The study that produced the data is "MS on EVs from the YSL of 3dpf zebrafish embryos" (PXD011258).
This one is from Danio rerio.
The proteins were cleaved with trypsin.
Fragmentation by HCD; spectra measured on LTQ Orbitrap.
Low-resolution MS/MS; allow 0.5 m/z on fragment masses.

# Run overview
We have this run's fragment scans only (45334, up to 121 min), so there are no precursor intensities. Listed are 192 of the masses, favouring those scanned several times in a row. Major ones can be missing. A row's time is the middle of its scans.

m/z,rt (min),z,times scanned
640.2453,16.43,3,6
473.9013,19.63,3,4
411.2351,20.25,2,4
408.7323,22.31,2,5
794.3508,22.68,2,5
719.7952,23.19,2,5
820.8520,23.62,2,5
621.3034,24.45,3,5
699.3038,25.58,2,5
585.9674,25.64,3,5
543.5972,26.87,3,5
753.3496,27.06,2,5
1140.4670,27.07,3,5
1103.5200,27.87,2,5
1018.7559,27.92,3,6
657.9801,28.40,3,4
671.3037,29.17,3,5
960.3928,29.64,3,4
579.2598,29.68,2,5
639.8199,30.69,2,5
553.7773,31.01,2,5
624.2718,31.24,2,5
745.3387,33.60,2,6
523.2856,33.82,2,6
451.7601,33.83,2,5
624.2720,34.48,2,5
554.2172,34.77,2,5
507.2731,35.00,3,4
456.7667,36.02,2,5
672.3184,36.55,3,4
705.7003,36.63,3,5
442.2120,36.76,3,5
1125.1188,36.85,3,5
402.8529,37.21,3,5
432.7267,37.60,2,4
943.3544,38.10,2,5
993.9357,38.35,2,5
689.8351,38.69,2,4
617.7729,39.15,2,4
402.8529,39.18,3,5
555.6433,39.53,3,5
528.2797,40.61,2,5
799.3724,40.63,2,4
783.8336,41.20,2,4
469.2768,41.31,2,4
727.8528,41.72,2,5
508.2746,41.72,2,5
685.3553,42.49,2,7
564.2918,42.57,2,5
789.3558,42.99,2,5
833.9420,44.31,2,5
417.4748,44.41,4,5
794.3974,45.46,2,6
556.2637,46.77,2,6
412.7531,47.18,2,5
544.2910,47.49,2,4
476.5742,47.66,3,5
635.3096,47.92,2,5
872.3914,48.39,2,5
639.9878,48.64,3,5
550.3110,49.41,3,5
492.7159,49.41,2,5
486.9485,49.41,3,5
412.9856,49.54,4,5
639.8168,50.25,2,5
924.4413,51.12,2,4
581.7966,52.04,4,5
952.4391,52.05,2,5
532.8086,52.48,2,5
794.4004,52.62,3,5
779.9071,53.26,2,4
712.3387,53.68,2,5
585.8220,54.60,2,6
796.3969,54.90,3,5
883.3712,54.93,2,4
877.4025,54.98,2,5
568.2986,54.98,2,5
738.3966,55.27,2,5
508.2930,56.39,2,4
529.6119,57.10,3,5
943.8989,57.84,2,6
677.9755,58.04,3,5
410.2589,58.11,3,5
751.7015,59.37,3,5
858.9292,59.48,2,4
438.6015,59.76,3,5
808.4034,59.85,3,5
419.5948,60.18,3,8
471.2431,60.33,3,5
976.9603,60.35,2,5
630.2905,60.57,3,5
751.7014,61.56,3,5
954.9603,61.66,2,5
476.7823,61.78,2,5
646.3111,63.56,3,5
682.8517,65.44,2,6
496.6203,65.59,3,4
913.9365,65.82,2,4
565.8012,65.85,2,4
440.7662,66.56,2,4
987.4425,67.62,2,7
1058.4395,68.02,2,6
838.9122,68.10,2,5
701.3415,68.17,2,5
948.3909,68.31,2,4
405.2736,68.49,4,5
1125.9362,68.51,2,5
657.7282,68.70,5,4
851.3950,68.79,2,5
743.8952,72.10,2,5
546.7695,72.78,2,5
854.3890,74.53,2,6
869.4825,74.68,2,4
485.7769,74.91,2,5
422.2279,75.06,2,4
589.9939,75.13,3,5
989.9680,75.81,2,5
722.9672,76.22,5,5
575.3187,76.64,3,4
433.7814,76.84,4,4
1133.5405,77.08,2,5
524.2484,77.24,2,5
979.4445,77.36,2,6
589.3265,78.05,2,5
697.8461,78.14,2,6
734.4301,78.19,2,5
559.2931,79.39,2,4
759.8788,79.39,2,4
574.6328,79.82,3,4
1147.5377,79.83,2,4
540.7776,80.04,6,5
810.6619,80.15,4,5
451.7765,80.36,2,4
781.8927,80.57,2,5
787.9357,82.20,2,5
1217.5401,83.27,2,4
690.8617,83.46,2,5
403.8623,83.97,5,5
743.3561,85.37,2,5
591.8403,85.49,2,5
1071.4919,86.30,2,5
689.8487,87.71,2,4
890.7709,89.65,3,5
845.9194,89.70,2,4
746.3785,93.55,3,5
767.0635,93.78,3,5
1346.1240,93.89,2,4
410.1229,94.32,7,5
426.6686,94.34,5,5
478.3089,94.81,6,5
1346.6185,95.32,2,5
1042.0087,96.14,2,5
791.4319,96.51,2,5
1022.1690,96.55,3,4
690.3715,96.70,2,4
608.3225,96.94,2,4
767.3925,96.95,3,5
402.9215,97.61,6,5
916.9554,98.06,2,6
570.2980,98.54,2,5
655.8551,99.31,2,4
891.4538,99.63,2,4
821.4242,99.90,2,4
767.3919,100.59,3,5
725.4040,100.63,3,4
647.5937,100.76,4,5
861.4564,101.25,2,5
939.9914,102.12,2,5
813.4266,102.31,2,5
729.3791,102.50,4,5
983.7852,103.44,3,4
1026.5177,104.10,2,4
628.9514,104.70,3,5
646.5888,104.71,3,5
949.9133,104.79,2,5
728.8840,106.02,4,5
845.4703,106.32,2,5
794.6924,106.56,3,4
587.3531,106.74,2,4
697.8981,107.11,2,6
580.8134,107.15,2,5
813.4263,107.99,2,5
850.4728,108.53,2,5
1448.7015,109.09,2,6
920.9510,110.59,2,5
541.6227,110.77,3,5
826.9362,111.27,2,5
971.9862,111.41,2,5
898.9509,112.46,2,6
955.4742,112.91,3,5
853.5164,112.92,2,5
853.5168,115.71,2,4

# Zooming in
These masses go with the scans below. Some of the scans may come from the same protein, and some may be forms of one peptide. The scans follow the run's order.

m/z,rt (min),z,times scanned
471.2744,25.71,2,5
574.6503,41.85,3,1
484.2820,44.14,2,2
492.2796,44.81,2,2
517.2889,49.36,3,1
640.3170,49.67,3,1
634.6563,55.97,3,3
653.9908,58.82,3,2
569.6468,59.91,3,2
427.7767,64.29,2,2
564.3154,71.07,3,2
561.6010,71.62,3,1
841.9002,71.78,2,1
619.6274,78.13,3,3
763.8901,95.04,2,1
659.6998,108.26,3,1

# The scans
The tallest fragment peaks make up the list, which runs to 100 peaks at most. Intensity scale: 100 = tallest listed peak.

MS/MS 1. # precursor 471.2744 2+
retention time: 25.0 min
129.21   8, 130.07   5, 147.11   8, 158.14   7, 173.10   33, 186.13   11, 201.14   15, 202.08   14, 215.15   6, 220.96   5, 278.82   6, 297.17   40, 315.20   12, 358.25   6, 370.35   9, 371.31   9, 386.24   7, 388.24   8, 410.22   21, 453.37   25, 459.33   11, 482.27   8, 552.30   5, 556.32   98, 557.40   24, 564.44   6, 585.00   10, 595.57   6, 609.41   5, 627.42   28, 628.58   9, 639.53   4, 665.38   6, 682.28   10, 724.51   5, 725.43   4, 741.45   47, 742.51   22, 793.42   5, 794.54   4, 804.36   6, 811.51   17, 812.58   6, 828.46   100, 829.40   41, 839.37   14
Explained peaks: 147.11: y1 +K, 388.24: y3 +QI, 459.33: y4 +A, 556.32: y5 +P, 278.82: y5++, 627.42: y6 +A, 741.45: y7 +N, 828.46: y8 +S, 201.14: b2 +IS, 315.20: b3 +N, 386.24: b4 +A, 682.28: b7 +PAQ, 129.21: y1-H2O, 370.35: y3-H2O, 609.41: y6-H2O, 724.51: y7-NH3, 811.51: y8-NH3, 297.17: b3-H2O, 665.38: b7-NH3, 173.10: a2, 358.25: a4, 371.31: y7++ or y3-NH3, 557.40: y5 isotope, 628.58: y6 isotope, 742.51: y7 isotope, 812.58: y8-NH3 isotope, 829.40: y8 isotope
Top candidate: ISNAPAQIK, probability 99%

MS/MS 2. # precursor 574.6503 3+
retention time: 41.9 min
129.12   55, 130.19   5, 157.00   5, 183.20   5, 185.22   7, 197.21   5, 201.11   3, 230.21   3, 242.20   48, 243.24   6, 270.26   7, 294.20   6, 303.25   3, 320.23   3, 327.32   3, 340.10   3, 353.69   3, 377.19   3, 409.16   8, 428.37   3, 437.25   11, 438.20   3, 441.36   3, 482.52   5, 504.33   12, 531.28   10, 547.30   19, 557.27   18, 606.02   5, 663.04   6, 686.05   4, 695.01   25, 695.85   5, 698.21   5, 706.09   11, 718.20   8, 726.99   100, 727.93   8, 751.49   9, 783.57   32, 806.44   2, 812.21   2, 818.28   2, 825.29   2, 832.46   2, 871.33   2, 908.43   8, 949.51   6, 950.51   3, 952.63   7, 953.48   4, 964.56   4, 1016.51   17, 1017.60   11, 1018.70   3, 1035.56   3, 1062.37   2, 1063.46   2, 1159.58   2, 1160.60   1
Explained peaks: 294.20: y2 +M[Oxidation]K, 504.33: y4 +PI, 832.46: y7 +SLK, 1016.51: y9 +PS, 606.02: y11++ +GH, 726.99: y14++ +GNA, 783.57: y15++ +L, 157.00: b1 +[Carbamidomethyl]-V, 270.26: b2 +L, 327.32: b3 +G, 441.36: b4 +N, 353.69: b7++ +AGH, 718.20: y14-H2O++, 706.09: b14-H2O++, 242.20: a2, 129.12: a1 or y1-H2O, 1017.60: y9 isotope
Top candidate: [Carbamidomethyl]-VLGNAGHPSSLKPIM[Oxidation]K, probability 85%

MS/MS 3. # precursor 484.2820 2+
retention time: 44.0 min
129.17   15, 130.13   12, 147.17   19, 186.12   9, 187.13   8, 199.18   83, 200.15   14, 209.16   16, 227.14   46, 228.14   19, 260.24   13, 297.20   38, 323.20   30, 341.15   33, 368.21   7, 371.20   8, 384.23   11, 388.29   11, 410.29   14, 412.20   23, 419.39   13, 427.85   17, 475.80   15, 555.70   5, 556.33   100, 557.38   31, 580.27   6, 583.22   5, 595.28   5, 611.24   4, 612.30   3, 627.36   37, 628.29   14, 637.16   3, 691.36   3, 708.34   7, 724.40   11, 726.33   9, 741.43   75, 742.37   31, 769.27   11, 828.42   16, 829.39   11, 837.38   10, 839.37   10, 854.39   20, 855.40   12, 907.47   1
Relative to scan 1, the neutral mass is about 26.02 Da heavier. Recurring here: scan 1's y1, y3, y5, y6, y7 and y8. Shifted by that mass: that scan's b2 to 227.14, b3 to 341.15, b4 to 412.20, b7 to 708.34.
Explained peaks: 147.17: y1 +K, 260.24: y2 +I, 388.29: y3 +Q, 556.33: y5 +PA, 627.36: y6 +A, 741.43: y7 +N, 828.42: y8 +S, 227.14: b2 +[Delta:H(2)C(2)]-IS, 341.15: b3 +N, 412.20: b4 +A, 580.27: b6 +PA, 708.34: b7 +Q, 129.17: y1-H2O, 724.40: y7-NH3, 209.16: b2-H2O, 323.20: b3-H2O, 691.36: b7-NH3, 199.18: a2, 384.23: a4, 371.20: y3-NH3 or y7++, 557.38: y5 isotope, 628.29: y6 isotope, 742.37: y7 isotope, 829.39: y8 isotope
Top candidate: [Delta:H(2)C(2)]-ISNAPAQIK, probability 55%

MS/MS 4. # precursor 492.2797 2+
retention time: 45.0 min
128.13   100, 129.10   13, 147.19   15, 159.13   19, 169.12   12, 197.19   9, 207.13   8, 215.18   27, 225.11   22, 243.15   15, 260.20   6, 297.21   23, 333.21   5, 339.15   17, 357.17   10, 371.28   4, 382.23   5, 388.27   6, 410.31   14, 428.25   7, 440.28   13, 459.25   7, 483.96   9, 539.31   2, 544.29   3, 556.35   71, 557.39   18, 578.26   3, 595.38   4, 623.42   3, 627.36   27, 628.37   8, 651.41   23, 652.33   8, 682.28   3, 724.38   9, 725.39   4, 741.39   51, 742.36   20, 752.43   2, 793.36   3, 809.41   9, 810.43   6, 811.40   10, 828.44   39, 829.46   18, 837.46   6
Relative to scan 1, the neutral mass is about 42.01 Da heavier. The peaks in common include that scan's y1, y3, y4, y5, y6, y7 and y8. Moved by the same mass: that scan's b2 to 243.15, b3 to 357.17, b4 to 428.25, b7 to 724.38.
Explained peaks: 147.19: y1 +K, 260.20: y2 +I, 388.27: y3 +Q, 459.25: y4 +A, 556.35: y5 +P, 627.36: y6 +A, 741.39: y7 +N, 828.44: y8 +S, 243.15: b2 +[Acetyl]-IS, 357.17: b3 +N, 428.25: b4 +A, 724.38: b7 +PAQ, 837.46: b8 +I, 539.31: y5-NH3, 811.40: y8-NH3, 225.11: b2-H2O, 339.15: b3-H2O, 578.26: b6-H2O, 128.13: a1, 215.18: a2, 809.41: a8, 557.39: y5 isotope, 628.37: y6 isotope, 725.39: b7 isotope, 742.36: y7 isotope, 829.46: y8 isotope
Top candidate: [Acetyl]-ISNAPAQIK, probability 80%

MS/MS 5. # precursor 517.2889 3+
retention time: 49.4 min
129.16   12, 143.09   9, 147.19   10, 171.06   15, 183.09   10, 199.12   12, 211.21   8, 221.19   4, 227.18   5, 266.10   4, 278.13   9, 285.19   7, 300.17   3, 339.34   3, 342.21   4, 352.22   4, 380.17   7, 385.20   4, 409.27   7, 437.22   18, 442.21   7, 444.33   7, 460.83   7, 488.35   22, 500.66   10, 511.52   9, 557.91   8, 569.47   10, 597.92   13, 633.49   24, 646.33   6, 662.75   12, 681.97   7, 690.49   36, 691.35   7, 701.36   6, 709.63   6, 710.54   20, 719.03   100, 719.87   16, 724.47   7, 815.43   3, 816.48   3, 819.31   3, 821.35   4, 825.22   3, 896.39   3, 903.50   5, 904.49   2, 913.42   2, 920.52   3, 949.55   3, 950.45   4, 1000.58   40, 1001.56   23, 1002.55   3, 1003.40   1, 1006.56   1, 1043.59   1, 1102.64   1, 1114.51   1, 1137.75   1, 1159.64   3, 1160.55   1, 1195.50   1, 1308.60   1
Explained peaks: 147.19: y1 +K, 278.13: y2 +M, 488.35: y4 +PI, 903.50: y8, 1000.58: y9 +P, 500.66: y9++, 1137.75: y10 +H, 569.47: y10++, 597.92: y11++ +G, 633.49: y12++ +A, 690.49: y13++ +N, 460.83: y13+++, 719.03: y14++ +G, 171.06: b2 +LG, 285.19: b3 +N, 821.35: b9, 1159.64: b12 +LKP, 129.16: y1-H2O, 385.20: a5, 143.09: a2 or b3++, 511.52: p-H2O+++, 904.49: y8 isotope, 1001.56: y9 isotope, 1160.55: b12 isotope
Top candidate: LGNAGHPSSLKPIMK, probability 99%

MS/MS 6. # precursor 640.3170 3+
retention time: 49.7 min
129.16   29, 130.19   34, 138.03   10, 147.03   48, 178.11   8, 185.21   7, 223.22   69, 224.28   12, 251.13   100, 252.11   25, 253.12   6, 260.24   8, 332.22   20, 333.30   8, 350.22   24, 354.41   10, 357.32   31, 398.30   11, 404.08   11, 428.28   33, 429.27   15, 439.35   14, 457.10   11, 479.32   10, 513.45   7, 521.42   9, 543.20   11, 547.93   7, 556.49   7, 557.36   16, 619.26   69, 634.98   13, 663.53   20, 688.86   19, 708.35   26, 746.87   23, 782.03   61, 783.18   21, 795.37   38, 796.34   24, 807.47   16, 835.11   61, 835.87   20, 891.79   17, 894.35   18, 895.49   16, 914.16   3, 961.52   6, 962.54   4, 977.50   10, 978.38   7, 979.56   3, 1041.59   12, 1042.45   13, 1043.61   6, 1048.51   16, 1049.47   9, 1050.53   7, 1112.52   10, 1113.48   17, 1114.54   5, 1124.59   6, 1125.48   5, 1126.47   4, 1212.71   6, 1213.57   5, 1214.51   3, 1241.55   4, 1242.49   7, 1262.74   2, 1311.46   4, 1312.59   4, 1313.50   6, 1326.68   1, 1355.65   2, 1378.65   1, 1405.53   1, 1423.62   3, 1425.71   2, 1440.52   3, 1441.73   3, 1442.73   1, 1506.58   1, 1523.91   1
Explained peaks: 147.03: y1 +K, 260.24: y2 +L, 357.32: y3 +P, 428.28: y4 +A, 543.20: y5 +D, 795.37: y7 +HD, 398.30: y7++, 894.35: y8 +V, 1041.59: y9 +M[Oxidation], 521.42: y9++, 1112.52: y10 +A, 1326.68: y12 +N[Deamidated]V, 1440.52: y13 +N, 835.11: y15++ +VE, 891.79: y16++ +L, 251.13: b2 +HL, 350.22: b3 +V, 479.32: b4 +E, 708.35: b6 +NN[Deamidated], 807.47: b7 +V, 513.45: b9++ +AM[Oxidation], 1124.59: b10 +V, 688.86: b12++ +HD, 782.03: b14++ +DA, 129.16: y1-H2O, 1423.62: y13-NH3, 332.22: b3-H2O, 223.22: a2, 796.34: y7 isotope, 1125.48: b10 isotope
Top candidate: HLVENN[Deamidated]VAM[Oxidation]VHDDAPLK, probability 65%; HLVEN[Deamidated]NVAM[Oxidation]VHDDAPLK, probability 30%

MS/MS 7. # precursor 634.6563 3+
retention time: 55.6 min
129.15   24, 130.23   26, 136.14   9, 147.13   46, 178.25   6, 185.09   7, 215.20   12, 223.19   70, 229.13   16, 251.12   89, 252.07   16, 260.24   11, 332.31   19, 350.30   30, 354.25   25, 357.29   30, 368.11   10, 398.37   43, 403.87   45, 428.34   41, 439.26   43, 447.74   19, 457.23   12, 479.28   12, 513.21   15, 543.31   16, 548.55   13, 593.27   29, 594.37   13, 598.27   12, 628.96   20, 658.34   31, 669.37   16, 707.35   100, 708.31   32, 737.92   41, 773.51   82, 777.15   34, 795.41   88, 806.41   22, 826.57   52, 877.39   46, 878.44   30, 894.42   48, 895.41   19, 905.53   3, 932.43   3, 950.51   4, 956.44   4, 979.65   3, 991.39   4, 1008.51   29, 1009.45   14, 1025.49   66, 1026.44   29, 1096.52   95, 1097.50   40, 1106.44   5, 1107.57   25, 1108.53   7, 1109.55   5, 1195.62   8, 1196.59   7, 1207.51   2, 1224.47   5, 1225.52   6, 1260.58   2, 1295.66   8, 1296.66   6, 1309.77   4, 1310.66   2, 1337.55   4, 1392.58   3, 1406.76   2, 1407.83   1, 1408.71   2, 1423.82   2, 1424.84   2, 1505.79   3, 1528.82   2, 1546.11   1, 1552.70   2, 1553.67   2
Explained peaks: 147.13: y1 +K, 260.24: y2 +L, 357.29: y3 +P, 428.34: y4 +A, 543.31: y5 +D, 658.34: y6 +D, 795.41: y7 +H, 398.37: y7++, 894.42: y8 +V, 447.74: y8++, 1025.49: y9 +M, 513.21: y9++, 1096.52: y10 +A, 1195.62: y11 +V, 598.27: y11++, 1309.77: y12 +N, 1423.82: y13 +N, 1552.70: y14 +E, 777.15: y14++, 826.57: y15++ +V, 251.12: b2 +HL, 350.30: b3 +V, 479.28: b4 +E, 593.27: b5 +N, 707.35: b6 +N, 354.25: b6++, 806.41: b7 +V, 403.87: b7++, 877.39: b8 +A, 439.26: b8++, 1008.51: b9 +M, 1107.57: b10 +V, 737.92: b13++ +HDD, 773.51: b14++ +A, 129.15: y1-H2O, 1406.76: y13-NH3, 332.31: b3-H2O, 991.39: b9-NH3, 223.19: a2, 548.55: b15+++ or y10++, 628.96: p-H2O+++, 594.37: b5 isotope, 708.31: b6 isotope, 895.41: y8 isotope, 1009.45: b9 isotope, 1026.44: y9 isotope, 1097.50: y10 isotope, 1108.53: b10 isotope, 1196.59: y11 isotope, 1310.66: y12 isotope, 1407.83: y13-NH3 isotope, 1424.84: y13 isotope, 1553.67: y14 isotope
Top candidate: HLVENNVAMVHDDAPLK, probability 99%

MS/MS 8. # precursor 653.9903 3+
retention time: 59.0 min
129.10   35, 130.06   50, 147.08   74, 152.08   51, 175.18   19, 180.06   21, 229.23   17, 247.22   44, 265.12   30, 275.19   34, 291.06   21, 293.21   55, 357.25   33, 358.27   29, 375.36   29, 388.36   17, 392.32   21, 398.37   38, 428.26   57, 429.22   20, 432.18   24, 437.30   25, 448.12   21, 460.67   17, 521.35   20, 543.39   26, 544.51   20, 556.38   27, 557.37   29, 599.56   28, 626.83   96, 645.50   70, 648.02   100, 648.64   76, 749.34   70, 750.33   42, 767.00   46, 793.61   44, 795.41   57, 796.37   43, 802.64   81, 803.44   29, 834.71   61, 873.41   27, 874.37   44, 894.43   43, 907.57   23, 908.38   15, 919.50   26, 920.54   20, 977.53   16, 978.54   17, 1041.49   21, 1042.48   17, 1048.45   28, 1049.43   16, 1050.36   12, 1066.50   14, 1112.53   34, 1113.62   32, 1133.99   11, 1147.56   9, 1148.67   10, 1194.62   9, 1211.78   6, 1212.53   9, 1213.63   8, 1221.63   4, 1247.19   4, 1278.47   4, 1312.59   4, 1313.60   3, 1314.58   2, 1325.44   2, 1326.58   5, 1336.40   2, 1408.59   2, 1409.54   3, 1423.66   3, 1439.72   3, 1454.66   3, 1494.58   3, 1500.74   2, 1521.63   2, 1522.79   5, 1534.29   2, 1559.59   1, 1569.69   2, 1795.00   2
Relative to scan 7, this peptide measures about 58.00 Da heavier. Shared peaks include scan 7's y1, y3, y4, y5, y7, y7++, y8 and y8++. Moved by the same mass, divided by the ion's charge: scan 7's b9 to 1066.50, b13++ to 767.00, b14++ to 802.64.
Explained peaks: 147.08: y1 +K, 357.25: y3 +PL, 428.26: y4 +A, 543.39: y5 +D, 795.41: y7 +HD, 398.37: y7++, 894.43: y8 +V, 448.12: y8++, 1041.49: y9 +M[Oxidation], 1112.53: y10 +A, 1211.78: y11 +V, 1439.72: y13 +NN, 834.71: y15++ +VE, 180.06: b1 +[Acetyl]-H, 293.21: b2 +L, 392.32: b3 +V, 749.34: b6 +ENN, 375.36: b6++, 919.50: b8 +VA, 460.67: b8++, 1066.50: b9 +M[Oxidation], 767.00: b13++, 802.64: b14++ +A, 907.57: b16++ +PL, 129.10: y1-H2O, 275.19: b2-H2O, 1048.45: b9-H2O, 1147.56: b10-H2O, 152.08: a1, 265.12: a2, 521.35: y9++ or b4, 648.02: p-H2O+++, 429.22: y4 isotope, 750.33: b6 isotope, 920.54: b8 isotope, 1042.48: y9 isotope, 1049.43: b9-H2O isotope
Top candidate: [Acetyl]-HLVENNVAM[Oxidation]VHDDAPLK, probability 60%

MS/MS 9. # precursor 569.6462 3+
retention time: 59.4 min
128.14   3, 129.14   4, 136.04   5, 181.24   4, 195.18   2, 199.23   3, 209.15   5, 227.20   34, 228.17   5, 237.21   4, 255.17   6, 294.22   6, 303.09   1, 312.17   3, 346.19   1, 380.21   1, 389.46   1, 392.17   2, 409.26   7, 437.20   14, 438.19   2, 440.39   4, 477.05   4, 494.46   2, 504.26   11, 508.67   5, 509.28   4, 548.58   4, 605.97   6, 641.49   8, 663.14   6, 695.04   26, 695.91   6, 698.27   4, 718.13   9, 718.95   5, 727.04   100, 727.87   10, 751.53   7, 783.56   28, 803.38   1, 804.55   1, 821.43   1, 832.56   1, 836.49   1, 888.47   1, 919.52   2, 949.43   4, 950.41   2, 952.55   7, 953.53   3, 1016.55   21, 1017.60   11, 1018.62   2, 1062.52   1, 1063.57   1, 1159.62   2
Against scan 2, the neutral mass is about 15.01 Da lighter. Recurring here: that scan's y4, y9, y11++, y14++ and y15++. Moved by the same mass: that scan's b2 to 255.17, b3 to 312.17.
Explained peaks: 504.26: y4, 919.52: y8, 1016.55: y9 +P, 508.67: y9++, 605.97: y11++ +GH, 641.49: y12++ +A, 727.04: y14++ +GN, 783.56: y15++ +L, 255.17: b2 +[Acetyl]-VL, 312.17: b3 +G, 129.14: y1-H2O, 718.13: y14-H2O++, 237.21: b2-H2O, 409.26: b4-NH3, 227.20: a2, 1017.60: y9 isotope
Top candidate: [Acetyl]-VLGNAGHPSSLKPIM[Oxidation]K, probability 85%

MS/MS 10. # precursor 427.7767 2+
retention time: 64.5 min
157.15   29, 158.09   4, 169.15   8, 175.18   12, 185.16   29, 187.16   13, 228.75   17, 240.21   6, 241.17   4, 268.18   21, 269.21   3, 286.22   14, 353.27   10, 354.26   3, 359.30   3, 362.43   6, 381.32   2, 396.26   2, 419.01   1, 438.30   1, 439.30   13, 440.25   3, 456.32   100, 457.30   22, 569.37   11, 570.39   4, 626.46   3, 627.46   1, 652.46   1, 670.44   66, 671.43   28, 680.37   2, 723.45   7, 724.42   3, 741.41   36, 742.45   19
Explained peaks: 175.18: y1 +R, 359.30: y3 +AL, 456.32: y4 +P, 228.75: y4++, 569.37: y5 +I, 670.44: y6 +T, 741.41: y7 +A, 185.16: b2 +IA, 286.22: b3 +T, 680.37: b7, 438.30: y4-H2O, 439.30: y4-NH3, 723.45: y7-H2O, 362.43: y7-H2O++, 268.18: b3-H2O, 381.32: b4-H2O, 157.15: a2 or y1-H2O, 440.25: y4-NH3 isotope, 457.30: y4 isotope, 570.39: y5 isotope, 671.43: y6 isotope, 742.45: y7 isotope
Top candidate: IATIPALR, probability 99%

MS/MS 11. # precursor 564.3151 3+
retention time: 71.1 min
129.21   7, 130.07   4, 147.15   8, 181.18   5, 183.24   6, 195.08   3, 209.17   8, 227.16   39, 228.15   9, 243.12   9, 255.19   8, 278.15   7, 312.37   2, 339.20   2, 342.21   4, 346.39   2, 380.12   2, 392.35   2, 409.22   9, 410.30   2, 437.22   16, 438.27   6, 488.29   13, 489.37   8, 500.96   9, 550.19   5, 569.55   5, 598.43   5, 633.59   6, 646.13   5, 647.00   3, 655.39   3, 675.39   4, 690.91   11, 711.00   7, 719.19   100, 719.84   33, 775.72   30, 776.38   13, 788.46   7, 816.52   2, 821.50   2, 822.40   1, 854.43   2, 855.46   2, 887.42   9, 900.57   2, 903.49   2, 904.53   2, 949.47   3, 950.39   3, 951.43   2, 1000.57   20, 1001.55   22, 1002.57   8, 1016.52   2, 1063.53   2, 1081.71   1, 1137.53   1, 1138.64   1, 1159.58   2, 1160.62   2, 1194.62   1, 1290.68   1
Relative to scan 9, this peptide measures about 15.99 Da lighter. The peaks in common include scan 9's b2. Shifted by that mass, divided by the ion's charge: that scan's y4 to 488.29, y8 to 903.49, y9 to 1000.57, y9++ to 500.96, y12++ to 633.59.
Explained peaks: 147.15: y1 +K, 278.15: y2 +M, 488.29: y4 +PI, 816.52: y7 +SLK, 903.49: y8 +S, 1000.57: y9 +P, 500.96: y9++, 569.55: y10++ +H, 1194.62: y11 +G, 633.59: y12++ +A, 719.19: y14++ +GN, 775.72: y15++ +L, 255.19: b2 +[Acetyl]-VL, 788.46: b8, 409.22: b4-NH3, 227.16: a2, 410.30: b4-NH3 isotope
Top candidate: [Acetyl]-VLGNAGHPSSLKPIMK, probability 85%

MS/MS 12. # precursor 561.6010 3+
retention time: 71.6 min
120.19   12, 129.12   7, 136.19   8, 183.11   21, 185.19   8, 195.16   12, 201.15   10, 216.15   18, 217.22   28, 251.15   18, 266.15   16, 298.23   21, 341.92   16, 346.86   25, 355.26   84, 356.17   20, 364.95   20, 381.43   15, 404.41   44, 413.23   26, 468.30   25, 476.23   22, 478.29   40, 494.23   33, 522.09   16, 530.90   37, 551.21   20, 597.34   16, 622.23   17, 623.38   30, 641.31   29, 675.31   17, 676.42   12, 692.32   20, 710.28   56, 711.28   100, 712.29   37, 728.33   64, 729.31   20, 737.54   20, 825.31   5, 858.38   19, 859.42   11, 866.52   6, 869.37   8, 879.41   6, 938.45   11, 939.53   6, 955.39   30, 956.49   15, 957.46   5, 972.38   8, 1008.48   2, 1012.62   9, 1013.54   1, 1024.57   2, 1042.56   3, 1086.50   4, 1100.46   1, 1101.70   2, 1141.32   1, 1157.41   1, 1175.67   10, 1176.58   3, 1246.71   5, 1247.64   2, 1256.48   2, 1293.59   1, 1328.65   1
Explained peaks: 355.26: y4, 468.30: y5 +I, 597.34: y6 +E, 711.28: y7 +N, 858.38: y8 +F, 955.39: y9 +P, 478.29: y9++, 1042.56: y10 +S, 522.09: y10++, 494.23: b4, 641.31: b5 +F, 728.33: b6 +S, 364.95: b6++, 825.31: b7 +P, 413.23: b7++, 972.38: b8 +F, 1086.50: b9 +N, 1328.65: b11 +EI, 938.45: y9-NH3, 476.23: b4-H2O, 623.38: b5-H2O, 710.28: b6-H2O, 404.41: b7-H2O++, 201.15: a2, 120.19: immonium F, 712.29: y7 isotope, 729.31: b6 isotope, 859.42: y8 isotope, 939.53: y9-NH3 isotope, 956.49: y9 isotope
Top candidate: EVHQFSPFNEIHGAA, probability 99%

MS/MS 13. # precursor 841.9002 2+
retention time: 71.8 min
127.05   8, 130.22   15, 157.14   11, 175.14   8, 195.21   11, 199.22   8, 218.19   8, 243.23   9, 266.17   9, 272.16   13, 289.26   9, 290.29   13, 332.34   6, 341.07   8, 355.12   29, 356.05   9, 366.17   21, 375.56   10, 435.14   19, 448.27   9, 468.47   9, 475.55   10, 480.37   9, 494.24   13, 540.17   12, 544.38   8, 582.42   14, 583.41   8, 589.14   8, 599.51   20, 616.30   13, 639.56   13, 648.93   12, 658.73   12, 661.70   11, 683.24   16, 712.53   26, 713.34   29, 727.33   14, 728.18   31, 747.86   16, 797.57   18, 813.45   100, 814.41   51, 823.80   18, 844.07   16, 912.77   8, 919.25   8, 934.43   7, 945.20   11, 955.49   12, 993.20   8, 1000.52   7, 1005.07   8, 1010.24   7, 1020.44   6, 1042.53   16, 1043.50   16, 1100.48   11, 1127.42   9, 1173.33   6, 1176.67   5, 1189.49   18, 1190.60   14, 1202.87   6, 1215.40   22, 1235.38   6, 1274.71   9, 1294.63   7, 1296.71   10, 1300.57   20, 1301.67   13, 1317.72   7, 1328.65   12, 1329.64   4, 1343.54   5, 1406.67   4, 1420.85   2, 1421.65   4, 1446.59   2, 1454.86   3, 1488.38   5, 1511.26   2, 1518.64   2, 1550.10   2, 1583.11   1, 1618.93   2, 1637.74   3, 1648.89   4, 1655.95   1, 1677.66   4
Same neutral mass as scan 12, at another charge and at about the same time. The peaks in common include scan 12's b4, b6, b11, y4, y9 and y10.
Explained peaks: 218.19: y3 +GAA, 355.12: y4 +H, 955.49: y9, 1042.53: y10 +S, 1189.49: y11 +F, 1317.72: y12 +Q, 1454.86: y13 +H, 366.17: b3 +EVH, 494.24: b4 +Q, 728.18: b6 +FS, 1215.40: b10, 1328.65: b11 +I, 1300.57: y12-NH3 or a11, 356.05: y4 isotope, 1190.60: y11 isotope, 1329.64: b11 isotope
Top candidate: EVHQFSPFNEIHGAA, probability 99%

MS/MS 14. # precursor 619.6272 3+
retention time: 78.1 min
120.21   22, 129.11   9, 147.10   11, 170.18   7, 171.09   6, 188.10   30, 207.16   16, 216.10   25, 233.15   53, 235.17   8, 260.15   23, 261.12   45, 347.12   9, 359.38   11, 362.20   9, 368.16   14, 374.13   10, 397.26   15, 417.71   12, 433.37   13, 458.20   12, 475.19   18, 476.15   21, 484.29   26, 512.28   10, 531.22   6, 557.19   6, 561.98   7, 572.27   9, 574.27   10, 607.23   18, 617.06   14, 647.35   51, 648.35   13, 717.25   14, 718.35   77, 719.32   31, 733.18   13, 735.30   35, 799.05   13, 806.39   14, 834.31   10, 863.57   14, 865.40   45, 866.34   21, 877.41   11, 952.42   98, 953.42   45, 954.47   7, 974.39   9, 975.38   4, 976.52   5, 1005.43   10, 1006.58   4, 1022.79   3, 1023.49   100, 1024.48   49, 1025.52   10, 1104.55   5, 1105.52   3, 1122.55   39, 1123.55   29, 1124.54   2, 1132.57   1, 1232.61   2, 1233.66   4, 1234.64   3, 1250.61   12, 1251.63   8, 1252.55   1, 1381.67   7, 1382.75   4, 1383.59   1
Explained peaks: 147.10: y1 +K, 260.15: y2 +I, 397.26: y3 +H, 484.29: y4 +S, 647.35: y5 +Y, 718.35: y6 +A, 865.40: y7 +F, 433.37: y7++, 952.42: y8 +S, 1023.49: y9 +A, 512.28: y9++, 1122.55: y10 +V, 561.98: y10++, 1250.61: y11 +Q, 1381.67: y12 +M, 799.05: y14++ +TN, 863.57: y15++ +E, 261.12: b2 +ME, 362.20: b3 +T, 476.15: b4 +N, 607.23: b5 +M, 735.30: b6 +Q, 834.31: b7 +V, 129.11: y1-H2O, 1104.55: y10-H2O, 1232.61: y11-H2O, 1233.66: y11-NH3, 458.20: b4-H2O, 717.25: b6-H2O, 974.39: b9-H2O, 233.15: a2, 417.71: y11+++ or b7++, 648.35: y5 isotope, 719.32: y6 isotope, 866.34: y7 isotope, 953.42: y8 isotope, 1024.48: y9 isotope, 1123.55: y10 isotope, 1234.64: y11-NH3 isotope, 1251.63: y11 isotope, 1382.75: y12 isotope
Top candidate: METNMQVASFAYSHIK, probability 99%

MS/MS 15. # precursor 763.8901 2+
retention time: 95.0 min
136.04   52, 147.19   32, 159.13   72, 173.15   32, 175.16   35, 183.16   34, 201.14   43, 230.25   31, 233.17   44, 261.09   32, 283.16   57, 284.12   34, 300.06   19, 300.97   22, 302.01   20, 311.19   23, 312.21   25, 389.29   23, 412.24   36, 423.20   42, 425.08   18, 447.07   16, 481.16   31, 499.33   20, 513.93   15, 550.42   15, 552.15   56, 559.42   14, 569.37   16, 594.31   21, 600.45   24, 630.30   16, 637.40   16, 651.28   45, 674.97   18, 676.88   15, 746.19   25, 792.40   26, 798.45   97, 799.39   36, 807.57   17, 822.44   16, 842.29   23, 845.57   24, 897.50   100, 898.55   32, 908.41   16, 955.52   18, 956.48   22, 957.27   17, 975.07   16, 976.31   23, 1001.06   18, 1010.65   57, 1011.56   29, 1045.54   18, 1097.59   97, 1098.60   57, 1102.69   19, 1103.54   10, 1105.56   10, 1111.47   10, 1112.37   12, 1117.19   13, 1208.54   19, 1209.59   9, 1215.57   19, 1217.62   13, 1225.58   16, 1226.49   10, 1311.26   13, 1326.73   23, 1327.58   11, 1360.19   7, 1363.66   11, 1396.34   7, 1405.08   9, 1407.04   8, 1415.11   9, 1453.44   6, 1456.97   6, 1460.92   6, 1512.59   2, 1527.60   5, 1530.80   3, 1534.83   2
Explained peaks: 147.19: y1 +K, 423.20: y3 +FE, 552.15: y4 +E, 651.28: y5 +V, 798.45: y6 +F, 897.50: y7 +V, 1010.65: y8 +L, 1097.59: y9 +S, 1225.58: y10 +Q, 1326.73: y11 +T, 201.14: b2 +EA, 630.30: b6, 183.16: b2-H2O, 412.24: b4-H2O, 499.33: b5-H2O, 1363.66: b12-NH3, 173.15: a2, 799.39: y6 isotope, 898.55: y7 isotope, 1011.56: y8 isotope, 1098.60: y9 isotope, 1226.49: y10 isotope, 1327.58: y11 isotope
Top candidate: EATQSLVFVEFEK, probability 99%

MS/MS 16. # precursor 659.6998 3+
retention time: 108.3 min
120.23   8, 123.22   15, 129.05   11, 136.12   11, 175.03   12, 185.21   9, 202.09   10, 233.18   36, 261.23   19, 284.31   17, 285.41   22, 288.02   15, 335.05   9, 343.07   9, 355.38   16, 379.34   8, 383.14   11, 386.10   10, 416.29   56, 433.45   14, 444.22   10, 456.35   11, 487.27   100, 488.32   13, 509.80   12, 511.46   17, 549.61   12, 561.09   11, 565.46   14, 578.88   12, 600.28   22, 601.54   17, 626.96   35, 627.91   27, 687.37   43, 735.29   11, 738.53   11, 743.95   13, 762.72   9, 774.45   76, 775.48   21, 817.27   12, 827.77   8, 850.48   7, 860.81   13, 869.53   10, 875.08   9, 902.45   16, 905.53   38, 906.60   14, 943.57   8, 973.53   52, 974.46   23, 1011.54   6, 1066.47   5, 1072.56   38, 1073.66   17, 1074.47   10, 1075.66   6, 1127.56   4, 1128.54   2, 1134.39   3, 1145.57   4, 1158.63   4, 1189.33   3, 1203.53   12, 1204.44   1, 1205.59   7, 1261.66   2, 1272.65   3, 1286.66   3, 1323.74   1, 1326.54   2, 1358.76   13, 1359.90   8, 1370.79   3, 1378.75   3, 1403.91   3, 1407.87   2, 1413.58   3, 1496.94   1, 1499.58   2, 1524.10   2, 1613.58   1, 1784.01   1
Explained peaks: 175.03: y1 +R, 416.29: y4 +GAL, 487.27: y5 +A, 600.28: y6 +L, 687.37: y7 +S, 774.45: y8 +S, 905.53: y9 +M, 1261.66: y13, 1358.76: y14 +P, 743.95: y15++ +K, 261.23: b2 +LF, 902.45: b8, 973.53: b9 +A, 1072.56: b10 +V, 1203.53: b11 +M, 444.22: y9-H2O++, 578.88: y12-H2O++, 1272.65: b12-H2O, 233.18: a2, 120.23: immonium F, 488.32: y5 isotope, 775.48: y8 isotope, 906.60: y9 isotope, 974.46: b9 isotope, 1073.66: b10 isotope, 1204.44: b11 isotope, 1359.90: y14 isotope
Top candidate: LFETKPSVAVMSSLAGALR, probability 99%

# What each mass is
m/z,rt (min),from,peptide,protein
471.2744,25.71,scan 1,ISNAPAQIK,vtg2
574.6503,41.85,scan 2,[Carbamidomethyl]-VLGNAGHPSSLKPIM[Oxidation]K,vtg2
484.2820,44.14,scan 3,[Delta:H(2)C(2)]-ISNAPAQIK (uncertain),"vtg2, if the peptide is right"
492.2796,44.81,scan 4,[Acetyl]-ISNAPAQIK (uncertain),"vtg2, if the peptide is right"
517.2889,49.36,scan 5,LGNAGHPSSLKPIMK,vtg2
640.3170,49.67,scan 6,HLVENN[Deamidated]VAM[Oxidation]VHDDAPLK (site uncertain),vtg2
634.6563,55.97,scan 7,HLVENNVAMVHDDAPLK,vtg2
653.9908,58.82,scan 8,[Acetyl]-HLVENNVAM[Oxidation]VHDDAPLK (uncertain),"vtg2, if the peptide is right"
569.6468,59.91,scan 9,[Acetyl]-VLGNAGHPSSLKPIM[Oxidation]K,vtg2
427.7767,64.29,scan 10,IATIPALR,vtg2
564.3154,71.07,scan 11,[Acetyl]-VLGNAGHPSSLKPIMK,vtg2
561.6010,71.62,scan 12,EVHQFSPFNEIHGAA,vtg2
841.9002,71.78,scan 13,EVHQFSPFNEIHGAA,vtg2
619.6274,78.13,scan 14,METNMQVASFAYSHIK,vtg2
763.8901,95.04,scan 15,EATQSLVFVEFEK,vtg2
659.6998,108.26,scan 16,LFETKPSVAVMSSLAGALR,vtg2

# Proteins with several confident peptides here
- Scans 1, 2, 5, 6, 7, 9, 10, 11, 12, 13, 14, 15 and 16: 9 peptides of Vitellogenin 2 (vtg2, Q1MTC4). These scans cover residues 240-254, 257-269, 303-311, 316-332, 425-432, 483-498 and 558-592 of its 1631 residues. Scans 3, 4 and 8 may belong here too.